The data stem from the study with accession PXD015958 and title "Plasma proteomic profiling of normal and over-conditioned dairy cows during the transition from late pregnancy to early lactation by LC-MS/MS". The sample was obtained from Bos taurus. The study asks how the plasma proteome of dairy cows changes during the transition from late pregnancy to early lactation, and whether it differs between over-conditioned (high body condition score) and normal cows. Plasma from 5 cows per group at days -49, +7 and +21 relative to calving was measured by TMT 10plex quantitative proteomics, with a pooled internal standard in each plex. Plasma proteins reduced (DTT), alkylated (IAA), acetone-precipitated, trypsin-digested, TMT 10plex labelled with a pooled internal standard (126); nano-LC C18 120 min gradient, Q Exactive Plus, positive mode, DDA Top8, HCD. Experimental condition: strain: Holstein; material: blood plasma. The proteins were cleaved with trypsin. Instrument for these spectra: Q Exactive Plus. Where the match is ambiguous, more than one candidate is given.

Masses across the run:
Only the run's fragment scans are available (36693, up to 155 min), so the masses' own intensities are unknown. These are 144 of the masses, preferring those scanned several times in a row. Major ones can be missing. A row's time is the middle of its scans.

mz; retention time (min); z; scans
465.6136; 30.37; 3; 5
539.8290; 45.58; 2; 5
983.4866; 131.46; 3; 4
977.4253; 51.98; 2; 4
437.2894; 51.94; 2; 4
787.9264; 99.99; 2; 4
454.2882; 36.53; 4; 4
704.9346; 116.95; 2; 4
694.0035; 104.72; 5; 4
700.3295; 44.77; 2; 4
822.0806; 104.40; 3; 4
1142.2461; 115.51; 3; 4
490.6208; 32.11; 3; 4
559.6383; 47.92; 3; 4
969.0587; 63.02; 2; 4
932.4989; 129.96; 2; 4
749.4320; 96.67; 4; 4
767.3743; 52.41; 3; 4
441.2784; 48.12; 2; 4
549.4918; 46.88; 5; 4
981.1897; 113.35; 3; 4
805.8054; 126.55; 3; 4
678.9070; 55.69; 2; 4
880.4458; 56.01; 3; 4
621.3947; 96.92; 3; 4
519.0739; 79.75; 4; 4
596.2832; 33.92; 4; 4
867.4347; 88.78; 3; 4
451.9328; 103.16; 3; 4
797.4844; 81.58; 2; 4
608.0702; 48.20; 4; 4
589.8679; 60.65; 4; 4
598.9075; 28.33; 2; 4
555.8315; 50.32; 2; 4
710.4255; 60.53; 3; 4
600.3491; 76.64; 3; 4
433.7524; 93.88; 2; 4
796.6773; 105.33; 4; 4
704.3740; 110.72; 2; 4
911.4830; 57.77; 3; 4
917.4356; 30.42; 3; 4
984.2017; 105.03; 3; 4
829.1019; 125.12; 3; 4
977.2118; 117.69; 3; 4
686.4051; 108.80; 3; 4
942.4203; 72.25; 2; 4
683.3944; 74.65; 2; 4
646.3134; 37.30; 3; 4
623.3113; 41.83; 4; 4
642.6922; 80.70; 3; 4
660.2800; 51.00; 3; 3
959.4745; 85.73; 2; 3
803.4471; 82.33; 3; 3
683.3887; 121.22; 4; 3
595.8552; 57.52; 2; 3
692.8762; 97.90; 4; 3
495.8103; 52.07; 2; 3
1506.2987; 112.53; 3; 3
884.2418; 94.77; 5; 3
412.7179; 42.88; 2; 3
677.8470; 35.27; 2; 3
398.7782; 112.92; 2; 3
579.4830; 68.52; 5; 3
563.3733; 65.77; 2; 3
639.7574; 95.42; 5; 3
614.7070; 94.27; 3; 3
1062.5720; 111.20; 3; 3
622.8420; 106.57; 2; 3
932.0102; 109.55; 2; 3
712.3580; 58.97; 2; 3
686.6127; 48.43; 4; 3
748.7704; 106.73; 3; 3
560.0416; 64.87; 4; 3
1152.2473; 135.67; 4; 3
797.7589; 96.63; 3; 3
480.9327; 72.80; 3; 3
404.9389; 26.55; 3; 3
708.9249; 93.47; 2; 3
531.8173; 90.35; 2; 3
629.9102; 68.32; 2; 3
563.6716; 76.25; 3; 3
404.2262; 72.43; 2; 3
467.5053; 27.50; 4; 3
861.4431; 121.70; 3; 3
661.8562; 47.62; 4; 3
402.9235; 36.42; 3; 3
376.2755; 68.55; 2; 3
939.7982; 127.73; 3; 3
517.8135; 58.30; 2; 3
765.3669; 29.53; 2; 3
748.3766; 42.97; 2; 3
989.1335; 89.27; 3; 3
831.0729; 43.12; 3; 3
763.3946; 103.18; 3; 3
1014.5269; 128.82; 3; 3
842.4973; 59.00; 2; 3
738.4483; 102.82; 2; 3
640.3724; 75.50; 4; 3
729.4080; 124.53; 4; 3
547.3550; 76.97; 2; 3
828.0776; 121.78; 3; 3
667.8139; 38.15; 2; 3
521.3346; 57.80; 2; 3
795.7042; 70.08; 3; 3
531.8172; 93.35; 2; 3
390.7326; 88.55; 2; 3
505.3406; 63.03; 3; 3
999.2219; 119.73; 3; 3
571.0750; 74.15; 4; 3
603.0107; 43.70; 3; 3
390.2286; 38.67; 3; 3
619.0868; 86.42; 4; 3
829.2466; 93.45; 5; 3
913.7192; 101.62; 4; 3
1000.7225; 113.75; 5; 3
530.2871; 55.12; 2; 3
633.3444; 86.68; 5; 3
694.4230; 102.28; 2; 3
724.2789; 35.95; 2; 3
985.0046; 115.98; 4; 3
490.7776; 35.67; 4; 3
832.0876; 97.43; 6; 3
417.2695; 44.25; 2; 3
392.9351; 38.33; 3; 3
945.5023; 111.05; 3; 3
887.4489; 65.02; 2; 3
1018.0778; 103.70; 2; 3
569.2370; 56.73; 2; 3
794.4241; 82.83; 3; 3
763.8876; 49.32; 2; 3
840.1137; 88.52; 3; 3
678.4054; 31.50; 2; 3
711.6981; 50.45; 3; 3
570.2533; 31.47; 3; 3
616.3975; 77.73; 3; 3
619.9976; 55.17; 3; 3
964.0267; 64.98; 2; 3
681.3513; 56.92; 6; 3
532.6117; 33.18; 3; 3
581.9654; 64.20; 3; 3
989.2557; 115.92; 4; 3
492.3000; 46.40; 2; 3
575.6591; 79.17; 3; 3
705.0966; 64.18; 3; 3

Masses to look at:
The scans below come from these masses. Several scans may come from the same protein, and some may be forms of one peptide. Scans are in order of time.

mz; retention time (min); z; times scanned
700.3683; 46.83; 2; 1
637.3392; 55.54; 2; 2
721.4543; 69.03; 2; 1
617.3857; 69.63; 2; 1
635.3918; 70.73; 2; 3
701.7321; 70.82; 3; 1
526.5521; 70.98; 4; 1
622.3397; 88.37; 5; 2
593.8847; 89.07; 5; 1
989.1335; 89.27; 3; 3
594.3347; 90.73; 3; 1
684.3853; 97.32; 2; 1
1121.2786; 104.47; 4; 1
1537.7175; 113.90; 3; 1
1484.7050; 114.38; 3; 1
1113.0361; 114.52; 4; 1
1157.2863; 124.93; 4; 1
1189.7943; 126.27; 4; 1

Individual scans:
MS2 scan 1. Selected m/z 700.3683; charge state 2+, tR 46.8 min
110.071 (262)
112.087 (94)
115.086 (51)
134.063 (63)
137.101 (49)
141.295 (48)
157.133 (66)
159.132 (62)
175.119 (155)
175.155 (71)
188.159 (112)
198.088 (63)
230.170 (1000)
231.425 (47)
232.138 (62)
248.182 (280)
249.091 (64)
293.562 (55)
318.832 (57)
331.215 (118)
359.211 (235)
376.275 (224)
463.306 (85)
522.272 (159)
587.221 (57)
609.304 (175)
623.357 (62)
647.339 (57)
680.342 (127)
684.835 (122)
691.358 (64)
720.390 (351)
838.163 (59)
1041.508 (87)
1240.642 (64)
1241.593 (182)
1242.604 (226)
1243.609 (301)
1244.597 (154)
Labelled peaks: {"y1 +K(tmt)": 376.275, "y2 +S": 463.306, "y4 +PC(cam)": 720.390, "y7 +YSA": 1041.508, "b1 +(tmt)-E": 359.211, "b2 +Y": 522.272, "b3 +S": 609.304, "b4 +A": 680.342, "a1": 331.215, "prec-H2O 2+": 691.358, "whole tag": 230.170}
Best candidate: (tmt)-EYSAPC(cam)SK(tmt)
Confidence in the match: 0.99
From: Alpha-2-macroglobulin (A2M, Q7SIH1)

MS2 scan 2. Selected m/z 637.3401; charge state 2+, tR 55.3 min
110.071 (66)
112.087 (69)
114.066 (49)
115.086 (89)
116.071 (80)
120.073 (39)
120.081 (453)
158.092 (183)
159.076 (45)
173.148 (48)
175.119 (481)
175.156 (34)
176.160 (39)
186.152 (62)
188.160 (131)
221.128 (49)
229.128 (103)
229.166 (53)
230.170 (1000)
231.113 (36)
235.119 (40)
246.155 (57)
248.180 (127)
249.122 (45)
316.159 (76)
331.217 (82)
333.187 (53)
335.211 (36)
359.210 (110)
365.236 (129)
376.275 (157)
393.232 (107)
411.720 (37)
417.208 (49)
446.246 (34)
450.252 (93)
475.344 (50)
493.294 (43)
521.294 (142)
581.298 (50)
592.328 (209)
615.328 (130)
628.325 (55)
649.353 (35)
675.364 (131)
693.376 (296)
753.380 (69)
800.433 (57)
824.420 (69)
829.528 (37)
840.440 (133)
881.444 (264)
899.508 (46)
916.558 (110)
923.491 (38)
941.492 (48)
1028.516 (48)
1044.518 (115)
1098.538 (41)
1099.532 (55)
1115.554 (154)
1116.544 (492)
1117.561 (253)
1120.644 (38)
Labelled peaks: {"y1 +R": 175.119, "y2 +A": 246.155, "y3 +S": 333.187, "y5 +FT": 581.298, "y7 +AT": 753.380, "y8 +A": 824.420, "y9 +G": 881.444, "b1 +(tmt)-Y": 393.232, "b2 +G": 450.252, "b3 +A": 521.294, "b4 +A": 592.328, "b5 +T": 693.376, "b6 +F": 840.440, "b7 +T": 941.492, "b8 +S": 1028.516, "y1-NH3": 158.092, "y2-NH3": 229.128, "y3-NH3": 316.159, "y4-NH3": 417.208, "b5-H2O": 675.364, "b7-H2O": 923.491, "a1": 365.236, "a3": 493.294, "prec-H2O 2+": 628.325, "int. SA": 159.076, "int. TF-CO": 221.128, "int. TF-H2O": 231.113, "int. TF": 249.122, "imm R-NH3": 112.087, "imm F": 120.081, "whole tag": 230.170}
Best candidate: (tmt)-YGAATFTSAR
Confidence in the match: 0.99
From: Alpha-2-macroglobulin (A2M, Q7SIH1)

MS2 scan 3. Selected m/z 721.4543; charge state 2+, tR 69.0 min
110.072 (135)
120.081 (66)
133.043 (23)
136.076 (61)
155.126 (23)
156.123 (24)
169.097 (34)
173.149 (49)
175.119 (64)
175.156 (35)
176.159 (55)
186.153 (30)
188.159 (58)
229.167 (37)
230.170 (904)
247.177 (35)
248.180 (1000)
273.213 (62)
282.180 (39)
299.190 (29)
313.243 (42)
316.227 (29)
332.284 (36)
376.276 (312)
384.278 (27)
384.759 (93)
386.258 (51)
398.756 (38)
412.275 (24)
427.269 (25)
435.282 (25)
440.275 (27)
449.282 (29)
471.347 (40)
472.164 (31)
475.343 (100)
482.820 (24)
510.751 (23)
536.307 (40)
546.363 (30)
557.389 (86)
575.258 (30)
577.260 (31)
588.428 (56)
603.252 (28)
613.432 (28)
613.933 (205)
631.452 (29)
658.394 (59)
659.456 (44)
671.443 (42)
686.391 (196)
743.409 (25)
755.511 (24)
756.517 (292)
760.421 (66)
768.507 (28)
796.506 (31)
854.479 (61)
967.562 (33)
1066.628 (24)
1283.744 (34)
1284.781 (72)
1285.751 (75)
Labelled peaks: {"y1 +K(tmt)": 376.276, "y2 +V": 475.343, "y3 +I": 588.428, "y4 +A": 659.456, "y5 +P": 756.517, "b3 +(tmt)-DLK(succ)": 686.391, "b5 +PA": 854.479, "b6 +I": 967.562, "b7 +V": 1066.628, "b2-H2O": 440.275, "a3": 658.394, "int. PAI": 282.180, "whole tag": 230.170}
Best candidate: (tmt)-DLK(succ)PAIVK(tmt)
Confidence in the match: 0.90
From: Alpha-2-macroglobulin (A2M, Q7SIH1)

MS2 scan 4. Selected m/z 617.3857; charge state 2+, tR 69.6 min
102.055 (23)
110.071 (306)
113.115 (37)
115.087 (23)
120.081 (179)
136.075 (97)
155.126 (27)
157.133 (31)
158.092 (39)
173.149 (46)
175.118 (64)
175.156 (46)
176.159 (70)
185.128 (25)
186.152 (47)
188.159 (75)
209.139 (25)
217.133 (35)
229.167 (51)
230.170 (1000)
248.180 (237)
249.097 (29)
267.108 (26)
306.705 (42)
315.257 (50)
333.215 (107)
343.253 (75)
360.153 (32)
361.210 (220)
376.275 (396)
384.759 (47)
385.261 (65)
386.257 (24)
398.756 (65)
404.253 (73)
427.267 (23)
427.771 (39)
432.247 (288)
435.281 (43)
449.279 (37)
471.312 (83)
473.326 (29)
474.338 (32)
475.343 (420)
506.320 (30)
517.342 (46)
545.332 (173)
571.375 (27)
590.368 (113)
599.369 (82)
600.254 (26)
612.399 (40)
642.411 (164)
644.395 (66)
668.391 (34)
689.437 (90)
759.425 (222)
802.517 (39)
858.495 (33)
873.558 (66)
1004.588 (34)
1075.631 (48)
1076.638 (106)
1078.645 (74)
Labelled peaks: {"y1 +K(tmt)": 376.275, "y2 +V": 475.343, "y3 +D": 590.368, "y4 +V": 689.437, "y5 +I": 802.517, "y6 +A": 873.558, "b1 +(tmt)-M": 361.210, "b2 +A": 432.247, "b3 +I": 545.332, "b4 +V": 644.395, "b5 +D": 759.425, "b6 +V": 858.495, "a1": 333.215, "a2": 404.253, "whole tag": 230.170}
Best candidate: (tmt)-MAIVDVK(tmt)
Confidence in the match: 0.99
From: Alpha-2-macroglobulin (A2M, Q7SIH1)

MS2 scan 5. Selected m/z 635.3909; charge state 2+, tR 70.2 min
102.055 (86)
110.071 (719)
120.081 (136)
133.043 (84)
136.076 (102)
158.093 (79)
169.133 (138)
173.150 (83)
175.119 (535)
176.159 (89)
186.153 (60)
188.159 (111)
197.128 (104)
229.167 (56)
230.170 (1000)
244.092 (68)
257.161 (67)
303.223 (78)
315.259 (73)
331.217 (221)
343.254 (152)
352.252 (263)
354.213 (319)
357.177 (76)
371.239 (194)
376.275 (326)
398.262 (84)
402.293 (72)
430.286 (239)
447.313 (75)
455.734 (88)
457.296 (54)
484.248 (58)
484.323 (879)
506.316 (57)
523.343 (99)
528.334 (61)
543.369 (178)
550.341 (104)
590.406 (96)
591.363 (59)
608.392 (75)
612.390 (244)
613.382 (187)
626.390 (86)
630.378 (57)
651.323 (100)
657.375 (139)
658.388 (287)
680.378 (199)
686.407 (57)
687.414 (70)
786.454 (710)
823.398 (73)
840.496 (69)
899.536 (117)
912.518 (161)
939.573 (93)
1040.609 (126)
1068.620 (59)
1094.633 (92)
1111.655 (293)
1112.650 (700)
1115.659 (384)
Labelled peaks: {"y1 +R": 175.119, "y3 +PV": 371.239, "y4 +I": 484.323, "y7 +LQD": 840.496, "b1 +(tmt)-T": 331.217, "b2 +V": 430.286, "b3 +L": 543.369, "b5 +QD": 786.454, "b6 +I": 899.536, "y1-NH3": 158.093, "y2-NH3": 257.161, "y3-NH3": 354.213, "a1": 303.223, "a2": 402.293, "prec-H2O 2+": 626.390, "int. LQD": 357.177, "whole tag": 230.170}
Best candidate: (tmt)-TVLQDIPVR
Confidence in the match: 0.99
From: Alpha-2-macroglobulin (A2M, Q7SIH1)

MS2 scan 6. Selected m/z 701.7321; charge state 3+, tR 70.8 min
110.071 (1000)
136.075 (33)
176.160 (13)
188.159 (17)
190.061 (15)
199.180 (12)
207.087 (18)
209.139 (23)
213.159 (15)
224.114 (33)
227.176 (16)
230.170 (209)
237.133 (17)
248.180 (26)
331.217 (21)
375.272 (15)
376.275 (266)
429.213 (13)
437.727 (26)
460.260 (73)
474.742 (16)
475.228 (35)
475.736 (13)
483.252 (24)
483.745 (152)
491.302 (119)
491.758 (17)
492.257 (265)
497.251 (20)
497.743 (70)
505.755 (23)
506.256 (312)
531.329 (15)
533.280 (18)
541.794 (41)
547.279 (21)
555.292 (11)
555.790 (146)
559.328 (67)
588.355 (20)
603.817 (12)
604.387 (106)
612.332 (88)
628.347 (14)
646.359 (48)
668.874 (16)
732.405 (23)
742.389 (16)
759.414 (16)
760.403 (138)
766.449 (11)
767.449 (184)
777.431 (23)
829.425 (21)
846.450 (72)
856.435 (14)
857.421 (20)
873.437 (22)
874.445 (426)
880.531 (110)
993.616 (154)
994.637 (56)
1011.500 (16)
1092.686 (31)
Labelled peaks: {"y1 +K(tmt)": 376.275, "y2 +D": 491.302, "y3 +L": 604.387, "y4 +Y": 767.449, "y5 +I": 880.531, "y6 +L": 993.616, "y7 +V": 1092.686, "b1 +(tmt)-T": 331.217, "b2 +E": 460.260, "b3 +V": 559.328, "b4 +S": 646.359, "b5 +N": 760.403, "b6 +N": 874.445, "b7 +H": 1011.500, "b7 2+": 506.256, "b8 2+ +V": 555.790, "b9 2+ +L": 612.332, "b10 2+ +I": 668.874, "b4-H2O": 628.347, "b5-H2O": 742.389, "b6-H2O": 856.435, "b6-NH3": 857.421, "b7-H2O 2+": 497.251, "b7-NH3 2+": 497.743, "b8-NH3 2+": 547.279, "b9-NH3 2+": 603.817, "a3": 531.329, "a5": 732.405, "a6": 846.450, "int. LI-CO": 199.180, "int. HV-CO": 209.139, "int. VL": 213.159, "int. LI": 227.176, "int. HV": 237.133, "imm H": 110.071, "imm Y": 136.075, "whole tag": 230.170}
Best candidate: (tmt)-TEVSNNHVLIYLDK(tmt)
Confidence in the match: 0.99
From: Alpha-2-macroglobulin (A2M, Q7SIH1)

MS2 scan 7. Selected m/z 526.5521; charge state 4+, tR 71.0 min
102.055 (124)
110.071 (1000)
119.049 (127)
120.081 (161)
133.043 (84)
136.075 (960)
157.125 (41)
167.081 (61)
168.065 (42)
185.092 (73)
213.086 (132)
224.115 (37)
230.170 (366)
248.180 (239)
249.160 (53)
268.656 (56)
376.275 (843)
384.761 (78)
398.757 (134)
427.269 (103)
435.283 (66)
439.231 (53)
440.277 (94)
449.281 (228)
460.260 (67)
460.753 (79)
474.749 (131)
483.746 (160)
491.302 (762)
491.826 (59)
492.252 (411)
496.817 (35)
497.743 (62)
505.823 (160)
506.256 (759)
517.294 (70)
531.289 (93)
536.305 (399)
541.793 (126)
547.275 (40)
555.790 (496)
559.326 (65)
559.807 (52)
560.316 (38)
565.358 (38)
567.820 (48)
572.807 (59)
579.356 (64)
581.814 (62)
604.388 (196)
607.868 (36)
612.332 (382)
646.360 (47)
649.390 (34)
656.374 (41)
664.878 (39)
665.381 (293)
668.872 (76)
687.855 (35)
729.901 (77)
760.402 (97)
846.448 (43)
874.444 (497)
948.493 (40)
The same neutral mass as scan 6, in a different charge state and at about the same time. Shared peaks include scan 6's b6, b7 2+, b8 2+, b9 2+, b10 2+, y1, y2 and y3.
Labelled peaks: {"y1 +K(tmt)": 376.275, "y2 +D": 491.302, "y3 +L": 604.388, "b2 +(tmt)-TE": 460.260, "b3 +V": 559.326, "b4 +S": 646.360, "b5 +N": 760.402, "b6 +N": 874.444, "b7 2+ +H": 506.256, "b8 2+ +V": 555.790, "b9 2+ +L": 612.332, "b10 2+ +I": 668.872, "b7-NH3 2+": 497.743, "b8-NH3 2+": 547.275, "a6": 846.448, "imm E": 102.055, "imm H": 110.071, "imm Y": 136.075, "whole tag": 230.170}
Best candidate: (tmt)-TEVSNNHVLIYLDK(tmt)
Confidence in the match: 0.99
From: Alpha-2-macroglobulin (A2M, Q7SIH1)

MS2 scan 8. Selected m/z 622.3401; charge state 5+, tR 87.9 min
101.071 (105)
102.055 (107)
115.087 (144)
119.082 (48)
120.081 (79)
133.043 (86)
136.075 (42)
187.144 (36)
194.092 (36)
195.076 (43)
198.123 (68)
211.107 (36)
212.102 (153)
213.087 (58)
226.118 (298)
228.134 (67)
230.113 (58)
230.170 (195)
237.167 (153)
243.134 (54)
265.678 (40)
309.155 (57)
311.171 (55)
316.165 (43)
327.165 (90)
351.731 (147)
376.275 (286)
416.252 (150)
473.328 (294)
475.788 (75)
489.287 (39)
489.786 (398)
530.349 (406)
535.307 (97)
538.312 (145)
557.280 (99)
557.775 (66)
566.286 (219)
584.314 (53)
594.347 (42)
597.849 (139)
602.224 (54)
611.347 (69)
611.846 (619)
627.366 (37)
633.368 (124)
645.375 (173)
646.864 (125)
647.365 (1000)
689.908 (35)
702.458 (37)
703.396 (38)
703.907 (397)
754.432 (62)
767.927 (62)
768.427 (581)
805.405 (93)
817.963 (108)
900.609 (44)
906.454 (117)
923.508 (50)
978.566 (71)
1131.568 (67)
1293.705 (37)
Labelled peaks: {"y1 +K(tmt)": 376.275, "y2 +P": 473.328, "y2 2+": 237.167, "y3 +G": 530.349, "y3 2+": 265.678, "y4 +D": 645.375, "y5 +C(cam)": 805.405, "y6 +T": 906.454, "y8 +PQ": 1131.568, "y8 2+": 566.286, "b2 +(tmt)-K(tmt)D": 702.458, "b2 2+": 351.731, "b3 2+ +E": 416.252, "b4 +F": 978.566, "b4 2+": 489.786, "b5 2+ +P": 538.312, "b6 2+ +F": 611.846, "b7 2+ +A": 647.365, "b8 2+ +L": 703.907, "b9 2+ +E": 768.427, "b10 2+ +V": 817.963, "y4-H2O": 627.366, "y8-H2O 2+": 557.280, "y8-NH3 2+": 557.775, "b12-H2O 2+": 923.508, "int. PQ-CO": 198.123, "int. QT-H2O": 212.102, "int. PQ": 226.118, "int. VQ": 228.134, "int. QT": 230.113, "int. LE": 243.134, "int. PQT-H2O": 309.155, "int. PFA": 316.165, "int. PQT": 327.165, "int. PQTC(cam)D": 602.224, "imm Q": 101.071, "imm E": 102.055, "imm F": 120.081, "imm C(cam)": 133.043, "whole tag": 230.170}
Best candidate: (tmt)-K(tmt)DEFPFALEVQTLPQTC(cam)DGPK(tmt)
Confidence in the match: 0.99
From: Alpha-2-macroglobulin (A2M, Q7SIH1)

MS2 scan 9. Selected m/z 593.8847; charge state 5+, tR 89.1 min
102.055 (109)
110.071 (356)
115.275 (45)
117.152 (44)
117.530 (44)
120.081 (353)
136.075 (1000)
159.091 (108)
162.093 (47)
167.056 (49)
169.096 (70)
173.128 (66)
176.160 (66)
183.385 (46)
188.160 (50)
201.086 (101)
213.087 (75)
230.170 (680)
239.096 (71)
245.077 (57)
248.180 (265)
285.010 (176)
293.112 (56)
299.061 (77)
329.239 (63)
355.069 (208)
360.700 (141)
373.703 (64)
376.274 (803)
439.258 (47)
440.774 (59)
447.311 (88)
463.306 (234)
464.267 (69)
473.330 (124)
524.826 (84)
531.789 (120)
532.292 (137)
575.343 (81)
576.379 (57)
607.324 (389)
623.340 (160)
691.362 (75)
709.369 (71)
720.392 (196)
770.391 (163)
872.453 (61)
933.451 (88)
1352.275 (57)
Against scan 1, the neutral mass is about 1565.67 Da heavier. Shared peaks include scan 1's y1, y2 and y4.
Labelled peaks: {"y1 +K(tmt)": 376.274, "y2 +S": 463.306, "y3 +C(cam)": 623.340, "y4 +P": 720.392, "y4 2+": 360.700, "b1 +(tmt)-V": 329.239, "b3 +YD": 607.324, "b4 +Y": 770.391, "b5 +Y": 933.451, "int. AP": 169.096, "int. AE": 201.086, "int. DE": 245.077, "int. YE": 293.112, "imm E": 102.055, "imm F": 120.081, "imm Y": 136.075, "whole tag": 230.170}
Best candidate: (tmt)-VYDYYETDEFAVAEYSAPC(cam)SK(tmt)
Confidence in the match: 0.90
From: Alpha-2-macroglobulin (A2M, Q7SIH1)

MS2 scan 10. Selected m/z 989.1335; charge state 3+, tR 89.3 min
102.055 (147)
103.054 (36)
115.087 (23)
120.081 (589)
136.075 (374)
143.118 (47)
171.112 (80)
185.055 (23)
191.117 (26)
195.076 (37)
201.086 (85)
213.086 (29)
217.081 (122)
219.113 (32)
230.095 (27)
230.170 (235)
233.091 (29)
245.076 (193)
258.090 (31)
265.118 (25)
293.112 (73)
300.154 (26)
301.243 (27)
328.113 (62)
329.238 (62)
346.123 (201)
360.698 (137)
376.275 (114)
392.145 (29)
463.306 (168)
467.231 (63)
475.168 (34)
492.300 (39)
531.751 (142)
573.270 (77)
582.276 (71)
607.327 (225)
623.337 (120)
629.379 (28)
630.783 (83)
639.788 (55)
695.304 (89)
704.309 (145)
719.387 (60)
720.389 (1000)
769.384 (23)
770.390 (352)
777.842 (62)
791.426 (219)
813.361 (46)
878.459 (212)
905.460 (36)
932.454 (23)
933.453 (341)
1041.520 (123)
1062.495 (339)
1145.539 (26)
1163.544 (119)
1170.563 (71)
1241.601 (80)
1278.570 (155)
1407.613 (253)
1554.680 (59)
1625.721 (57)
Same neutral mass as scan 9, in a different charge state and at about the same time. Shared peaks include that scan's b3, b4, b5, y1, y2, y3, y4 and y4 2+.
Labelled peaks: {"y1 +K(tmt)": 376.275, "y2 +S": 463.306, "y3 +C(cam)": 623.337, "y4 +P": 720.389, "y4 2+": 360.698, "y5 +A": 791.426, "y6 +S": 878.459, "y7 +Y": 1041.520, "y8 +E": 1170.563, "y9 +A": 1241.601, "b1 +(tmt)-V": 329.238, "b2 +Y": 492.300, "b3 +D": 607.327, "b4 +Y": 770.390, "b5 +Y": 933.453, "b6 +E": 1062.495, "b7 +T": 1163.544, "b8 +D": 1278.570, "b9 +E": 1407.613, "b10 +F": 1554.680, "b11 +A": 1625.721, "b7-H2O": 1145.539, "a1": 301.243, "a5": 905.460, "int. AV-CO": 143.118, "int. AV": 171.112, "int. FA-CO": 191.117, "int. AE": 201.086, "int. TD": 217.081, "int. FA": 219.113, "int. PC(cam)-CO": 230.095, "int. DE": 245.076, "int. PC(cam)": 258.090, "int. YE-CO": 265.118, "int. YE": 293.112, "int. VAE": 300.154, "int. ETD-H2O": 328.113, "int. ETD": 346.123, "int. DEF": 392.145, "int. ETDE": 475.168, "imm E": 102.055, "imm F": 120.081, "imm Y": 136.075, "whole tag": 230.170}
Best candidate: (tmt)-VYDYYETDEFAVAEYSAPC(cam)SK(tmt)
Confidence in the match: 0.99
From: Alpha-2-macroglobulin (A2M, Q7SIH1)

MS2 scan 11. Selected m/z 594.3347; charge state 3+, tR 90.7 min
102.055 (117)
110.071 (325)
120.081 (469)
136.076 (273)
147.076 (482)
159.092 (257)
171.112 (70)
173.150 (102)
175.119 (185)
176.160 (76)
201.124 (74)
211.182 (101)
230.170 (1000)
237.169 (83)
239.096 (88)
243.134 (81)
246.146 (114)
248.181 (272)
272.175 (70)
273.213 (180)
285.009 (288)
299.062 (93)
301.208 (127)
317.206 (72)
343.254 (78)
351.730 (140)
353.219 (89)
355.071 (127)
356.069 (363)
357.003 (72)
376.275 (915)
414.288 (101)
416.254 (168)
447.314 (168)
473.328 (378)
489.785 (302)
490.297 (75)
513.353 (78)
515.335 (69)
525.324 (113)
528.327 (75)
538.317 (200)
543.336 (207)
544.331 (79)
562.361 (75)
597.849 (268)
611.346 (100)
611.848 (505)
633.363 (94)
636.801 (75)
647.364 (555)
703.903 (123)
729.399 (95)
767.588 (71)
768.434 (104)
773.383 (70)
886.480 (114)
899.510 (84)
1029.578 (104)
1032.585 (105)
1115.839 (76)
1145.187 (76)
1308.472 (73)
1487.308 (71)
Compared with scan 8, the neutral mass is about 1326.68 Da lighter. The peaks in common include scan 8's b2 2+, b3 2+, b4 2+, b5 2+, b6 2+, b7 2+, b8 2+ and b9 2+.
Labelled peaks: {"y1 +Q": 147.076, "y2 +V": 246.146, "b2 2+ +(tmt)-K(tmt)D": 351.730, "b3 2+ +E": 416.254, "b4 2+ +F": 489.785, "b5 2+ +P": 538.317, "b6 2+ +F": 611.848, "b7 2+ +A": 647.364, "b8 2+ +L": 703.903, "b9 2+ +E": 768.434, "imm E": 102.055, "imm F": 120.081, "whole tag": 230.170}
Best candidate: (tmt)-K(tmt)DEFPFALEVQ
Confidence in the match: 0.99
From: Alpha-2-macroglobulin (A2M, Q7SIH1)

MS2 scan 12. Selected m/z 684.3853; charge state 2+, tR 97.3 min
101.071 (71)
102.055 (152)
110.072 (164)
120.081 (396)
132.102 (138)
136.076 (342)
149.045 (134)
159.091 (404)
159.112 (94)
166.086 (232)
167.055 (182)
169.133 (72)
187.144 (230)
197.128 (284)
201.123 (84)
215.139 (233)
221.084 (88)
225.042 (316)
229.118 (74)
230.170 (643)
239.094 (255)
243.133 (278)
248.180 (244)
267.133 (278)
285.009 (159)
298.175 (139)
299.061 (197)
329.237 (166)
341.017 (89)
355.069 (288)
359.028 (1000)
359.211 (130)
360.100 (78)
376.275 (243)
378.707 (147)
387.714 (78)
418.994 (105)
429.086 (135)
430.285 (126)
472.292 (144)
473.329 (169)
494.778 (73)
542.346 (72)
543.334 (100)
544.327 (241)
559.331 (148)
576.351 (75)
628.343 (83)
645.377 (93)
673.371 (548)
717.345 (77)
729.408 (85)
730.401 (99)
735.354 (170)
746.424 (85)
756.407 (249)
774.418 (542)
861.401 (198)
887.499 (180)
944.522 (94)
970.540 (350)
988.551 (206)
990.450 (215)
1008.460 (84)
Labelled peaks: {"y1 +F": 166.086, "y2 +T": 267.133, "b1 +(tmt)-V": 329.237, "b2 +T": 430.285, "b3 +N": 544.327, "b4 +E": 673.371, "b5 +T": 774.418, "b6 +L": 887.499, "b7 +T": 988.551, "b5-H2O": 756.407, "b7-H2O": 970.540, "a4": 645.377, "a5": 746.424, "imm E": 102.055, "imm F": 120.081, "whole tag": 230.170}
Best candidate: (tmt)-VTNETLTLTF
Confidence in the match: 0.99
From: Alpha-2-macroglobulin (A2M, Q7SIH1)

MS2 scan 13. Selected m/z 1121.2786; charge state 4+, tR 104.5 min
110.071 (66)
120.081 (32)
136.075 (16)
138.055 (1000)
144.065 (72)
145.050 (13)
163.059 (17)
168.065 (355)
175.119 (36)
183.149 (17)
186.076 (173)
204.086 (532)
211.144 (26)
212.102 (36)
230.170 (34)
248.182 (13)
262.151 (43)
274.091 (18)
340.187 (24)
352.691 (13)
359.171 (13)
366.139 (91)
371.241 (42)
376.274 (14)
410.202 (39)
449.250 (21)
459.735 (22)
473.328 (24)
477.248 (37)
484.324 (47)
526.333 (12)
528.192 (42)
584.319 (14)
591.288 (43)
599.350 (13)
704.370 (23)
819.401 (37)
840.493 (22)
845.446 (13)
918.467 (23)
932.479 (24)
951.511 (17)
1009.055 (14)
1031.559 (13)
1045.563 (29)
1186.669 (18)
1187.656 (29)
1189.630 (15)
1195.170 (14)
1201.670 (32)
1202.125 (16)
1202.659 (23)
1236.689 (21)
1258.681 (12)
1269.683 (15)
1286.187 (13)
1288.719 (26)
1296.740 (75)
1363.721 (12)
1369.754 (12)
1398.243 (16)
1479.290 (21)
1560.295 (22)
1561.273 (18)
Labelled peaks: {"y1 +R": 175.119, "y3 +PV": 371.241, "y4 +I": 484.324, "y5 +D": 599.350, "y7 +LQ": 840.493, "y11": 1288.719, "HexNAc fragment oxonium": 138.055, "HexNAc fragment oxonium": 144.065, "HexNAc-2H2O oxonium": 168.065, "HexNAc-H2O oxonium": 186.076, "HexNAc oxonium": 204.086, "HexHexNAc oxonium": 366.139, "Hex2HexNAc oxonium": 528.192, "Y0 2+": 1195.170, "Y1+Fuc 2+": 1369.754, "Y3 2+": 1479.290, "int. IP-CO": 183.149, "int. IP": 211.144, "imm F": 120.081, "whole tag": 230.170}
Best candidate: (tmt)-VTN(HexNAc4Hex7Fuc1)ETLTLTFTVLQDIPVR
Confidence in the match: 0.90
From: Alpha-2-macroglobulin (A2M, Q7SIH1)

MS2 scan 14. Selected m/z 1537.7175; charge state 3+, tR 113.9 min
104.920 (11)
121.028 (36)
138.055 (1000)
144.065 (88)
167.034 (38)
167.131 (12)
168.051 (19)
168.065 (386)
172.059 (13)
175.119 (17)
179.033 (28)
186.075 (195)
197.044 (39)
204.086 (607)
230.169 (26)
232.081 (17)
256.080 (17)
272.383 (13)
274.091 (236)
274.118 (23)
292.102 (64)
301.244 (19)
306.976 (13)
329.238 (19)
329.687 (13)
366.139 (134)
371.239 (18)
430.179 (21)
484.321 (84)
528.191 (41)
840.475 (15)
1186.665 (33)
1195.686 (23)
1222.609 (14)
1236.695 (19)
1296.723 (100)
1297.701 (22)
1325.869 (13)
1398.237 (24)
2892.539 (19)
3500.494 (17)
Labelled peaks: {"y1 +R": 175.119, "y3 +PV": 371.239, "y4 +I": 484.321, "b1 +(tmt)-V": 329.238, "a1": 301.244, "HexNAc fragment oxonium": 138.055, "HexNAc fragment oxonium": 144.065, "HexNAc-2H2O oxonium": 168.065, "HexNAc-H2O oxonium": 186.075, "HexNAc oxonium": 204.086, "NeuAc-H2O oxonium": 274.091, "NeuAc oxonium": 292.102, "HexHexNAc oxonium": 366.139, "Hex2HexNAc oxonium": 528.191, "Y1 2+": 1296.723, "Y2 2+": 1398.237, "whole tag": 230.169}
Best candidate: (tmt)-VTNETLTLTFTVLQDIPVR, glycosylated (about 2222 Da of glycan, composition uncertain)
Confidence in the match: 0.90
From: Alpha-2-macroglobulin (A2M, Q7SIH1)

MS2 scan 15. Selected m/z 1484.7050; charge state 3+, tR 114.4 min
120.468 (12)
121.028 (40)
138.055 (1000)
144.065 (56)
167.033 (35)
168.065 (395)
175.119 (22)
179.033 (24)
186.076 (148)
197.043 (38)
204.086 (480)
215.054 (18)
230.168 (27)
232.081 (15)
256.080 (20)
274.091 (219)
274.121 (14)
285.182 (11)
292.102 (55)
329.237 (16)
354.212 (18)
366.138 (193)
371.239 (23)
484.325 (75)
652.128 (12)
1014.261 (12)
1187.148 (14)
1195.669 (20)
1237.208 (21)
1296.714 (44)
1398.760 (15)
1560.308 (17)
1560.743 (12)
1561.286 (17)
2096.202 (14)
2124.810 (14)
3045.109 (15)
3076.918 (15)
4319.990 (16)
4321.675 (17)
Labelled peaks: {"y1 +R": 175.119, "y3 +PV": 371.239, "y4 +I": 484.325, "b1 +(tmt)-V": 329.237, "y3-NH3": 354.212, "HexNAc fragment oxonium": 138.055, "HexNAc fragment oxonium": 144.065, "HexNAc-2H2O oxonium": 168.065, "HexNAc-H2O oxonium": 186.076, "HexNAc oxonium": 204.086, "HexHexNAc oxonium": 366.138, "Y1 2+": 1296.714, "Y4 2+": 1560.308, "whole tag": 230.168}
Best candidate: (tmt)-VTNETLTLTFTVLQDIPVR plus an N-glycan near 2061 Da; its composition is open, taking the precursor as the M+2 isotope peak
Confidence in the match: 0.90
From: Alpha-2-macroglobulin (A2M, Q7SIH1)

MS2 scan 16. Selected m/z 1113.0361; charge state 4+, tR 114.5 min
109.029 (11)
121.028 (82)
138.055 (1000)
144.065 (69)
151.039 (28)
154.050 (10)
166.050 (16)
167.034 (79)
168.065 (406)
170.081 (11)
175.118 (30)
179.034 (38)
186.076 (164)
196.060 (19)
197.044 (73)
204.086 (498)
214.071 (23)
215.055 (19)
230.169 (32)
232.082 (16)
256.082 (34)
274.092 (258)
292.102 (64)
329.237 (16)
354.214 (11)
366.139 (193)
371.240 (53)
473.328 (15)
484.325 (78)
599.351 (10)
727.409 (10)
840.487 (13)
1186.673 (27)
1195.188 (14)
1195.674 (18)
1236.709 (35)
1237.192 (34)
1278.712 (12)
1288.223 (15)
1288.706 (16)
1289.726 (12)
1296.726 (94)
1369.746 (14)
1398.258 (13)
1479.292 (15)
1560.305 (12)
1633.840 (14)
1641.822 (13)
Labelled peaks: {"y1 +R": 175.118, "y3 +PV": 371.240, "y4 +I": 484.325, "y5 +D": 599.351, "y6 +Q": 727.409, "y7 +L": 840.487, "y11": 1288.706, "b1 +(tmt)-V": 329.237, "y3-NH3": 354.214, "HexNAc fragment oxonium": 138.055, "HexNAc fragment oxonium": 144.065, "HexNAc-2H2O oxonium": 168.065, "HexNAc-H2O oxonium": 186.076, "HexNAc oxonium": 204.086, "NeuAc-H2O oxonium": 274.092, "NeuAc oxonium": 292.102, "HexHexNAc oxonium": 366.139, "Y0 2+": 1195.188, "Y1 2+": 1296.726, "Y1+Fuc 2+": 1369.746, "Y2 2+": 1398.258, "Y3 2+": 1479.292, "Y4 2+": 1560.305, "whole tag": 230.169}
Best candidate: (tmt)-VTNETLTLTFTVLQDIPVR plus an N-glycan near 2060 Da; its composition is open
Confidence in the match: 0.90
From: Alpha-2-macroglobulin (A2M, Q7SIH1)

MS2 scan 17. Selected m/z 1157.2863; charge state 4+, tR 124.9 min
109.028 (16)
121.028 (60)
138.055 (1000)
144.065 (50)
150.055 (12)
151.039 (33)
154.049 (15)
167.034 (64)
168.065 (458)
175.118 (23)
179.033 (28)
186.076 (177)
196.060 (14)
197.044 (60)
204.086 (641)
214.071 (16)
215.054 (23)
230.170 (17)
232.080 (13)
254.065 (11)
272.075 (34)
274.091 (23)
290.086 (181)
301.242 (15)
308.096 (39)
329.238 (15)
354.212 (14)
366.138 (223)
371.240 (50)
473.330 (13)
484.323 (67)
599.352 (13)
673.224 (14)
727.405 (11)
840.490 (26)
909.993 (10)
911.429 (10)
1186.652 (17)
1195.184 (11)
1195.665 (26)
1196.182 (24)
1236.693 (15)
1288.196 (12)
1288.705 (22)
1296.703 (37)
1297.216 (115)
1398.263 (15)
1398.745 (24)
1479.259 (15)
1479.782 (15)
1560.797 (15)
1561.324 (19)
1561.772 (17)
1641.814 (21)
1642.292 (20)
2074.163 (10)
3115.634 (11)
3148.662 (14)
Labelled peaks: {"y1 +R": 175.118, "y3 +PV": 371.240, "y4 +I": 484.323, "y5 +D": 599.352, "y6 +Q": 727.405, "y7 +L": 840.490, "b1 +(tmt)-V": 329.238, "y3-NH3": 354.212, "a1": 301.242, "HexNAc fragment oxonium": 138.055, "HexNAc fragment oxonium": 144.065, "HexNAc-2H2O oxonium": 168.065, "HexNAc-H2O oxonium": 186.076, "HexNAc oxonium": 204.086, "NeuGc-H2O oxonium": 290.086, "NeuGc oxonium": 308.096, "HexHexNAc oxonium": 366.138, "Y0 2+": 1195.184, "Y1 2+": 1296.703, "Y2 2+": 1398.263, "whole tag": 230.170}
Best candidate: (tmt)-VTN(HexNAc4Hex5NeuGc2)ETLTLTFTVLQDIPVR
Confidence in the match: 0.90
From: Alpha-2-macroglobulin (A2M, Q7SIH1)

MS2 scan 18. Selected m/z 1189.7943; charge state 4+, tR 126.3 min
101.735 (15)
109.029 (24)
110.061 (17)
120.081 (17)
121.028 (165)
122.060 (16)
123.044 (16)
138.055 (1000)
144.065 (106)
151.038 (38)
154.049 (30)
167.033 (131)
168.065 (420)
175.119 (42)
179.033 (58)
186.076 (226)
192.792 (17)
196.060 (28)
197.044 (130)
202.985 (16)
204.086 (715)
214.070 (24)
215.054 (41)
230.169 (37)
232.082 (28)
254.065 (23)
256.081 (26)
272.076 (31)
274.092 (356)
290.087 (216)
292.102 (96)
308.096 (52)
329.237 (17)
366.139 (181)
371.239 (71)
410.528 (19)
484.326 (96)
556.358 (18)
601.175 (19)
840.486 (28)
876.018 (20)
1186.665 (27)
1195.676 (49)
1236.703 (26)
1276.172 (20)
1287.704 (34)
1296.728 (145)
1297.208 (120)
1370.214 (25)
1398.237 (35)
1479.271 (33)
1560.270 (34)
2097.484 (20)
Labelled peaks: {"y1 +R": 175.119, "y3 +PV": 371.239, "y4 +I": 484.326, "y7 +LQD": 840.486, "b1 +(tmt)-V": 329.237, "HexNAc fragment oxonium": 138.055, "HexNAc fragment oxonium": 144.065, "HexNAc-2H2O oxonium": 168.065, "HexNAc-H2O oxonium": 186.076, "HexNAc oxonium": 204.086, "NeuAc-H2O oxonium": 274.092, "NeuAc oxonium": 292.102, "HexHexNAc oxonium": 366.139, "Y1 2+": 1296.728, "Y3 2+": 1479.271, "imm F": 120.081, "whole tag": 230.169}
Best candidate: (tmt)-VTNETLTLTFTVLQDIPVR with an N-glycan of about 2367 Da, composition not settled
Confidence in the match: 0.90
From: Alpha-2-macroglobulin (A2M, Q7SIH1)

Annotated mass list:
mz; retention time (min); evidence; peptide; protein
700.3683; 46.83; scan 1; (tmt)-EYSAPC(cam)SK(tmt); A2M
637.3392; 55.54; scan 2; (tmt)-YGAATFTSAR; A2M
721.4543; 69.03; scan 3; (tmt)-DLK(succ)PAIVK(tmt); A2M
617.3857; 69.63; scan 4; (tmt)-MAIVDVK(tmt); A2M
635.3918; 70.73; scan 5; (tmt)-TVLQDIPVR; A2M
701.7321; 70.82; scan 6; (tmt)-TEVSNNHVLIYLDK(tmt); A2M
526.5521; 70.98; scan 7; (tmt)-TEVSNNHVLIYLDK(tmt); A2M
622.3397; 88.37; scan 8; (tmt)-K(tmt)DEFPFALEVQTLPQTC(cam)DGPK(tmt); A2M
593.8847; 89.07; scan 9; (tmt)-VYDYYETDEFAVAEYSAPC(cam)SK(tmt); A2M
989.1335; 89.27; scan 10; (tmt)-VYDYYETDEFAVAEYSAPC(cam)SK(tmt); A2M
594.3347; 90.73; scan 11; (tmt)-K(tmt)DEFPFALEVQ; A2M
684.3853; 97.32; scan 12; (tmt)-VTNETLTLTF; A2M
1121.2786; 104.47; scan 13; (tmt)-VTN(HexNAc4Hex7Fuc1)ETLTLTFTVLQDIPVR; A2M
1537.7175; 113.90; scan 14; (tmt)-VTNETLTLTFTVLQDIPVR, glycosylated (about 2222 Da of glycan, composition uncertain); A2M
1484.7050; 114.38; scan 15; (tmt)-VTNETLTLTFTVLQDIPVR plus an N-glycan near 2061 Da; its composition is open, taking the precursor as the M+2 isotope peak; A2M
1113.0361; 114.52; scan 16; (tmt)-VTNETLTLTFTVLQDIPVR with an N-glycan of about 2060 Da, composition not settled; A2M
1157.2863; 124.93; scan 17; (tmt)-VTN(HexNAc4Hex5NeuGc2)ETLTLTFTVLQDIPVR; A2M
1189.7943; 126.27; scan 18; (tmt)-VTNETLTLTFTVLQDIPVR with an N-glycan of about 2367 Da, composition not settled; A2M

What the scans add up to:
- Scans 1, 2, 3, 4, 5, 6, 7, 8, 9, 10, 11, 12, 13, 14, 15, 16, 17 and 18: 11 peptides of Alpha-2-macroglobulin (A2M, Q7SIH1). These scans cover residues 1301-1310, 1373-1393, 1415-1421 and 1444-1505 of its 1510 residues.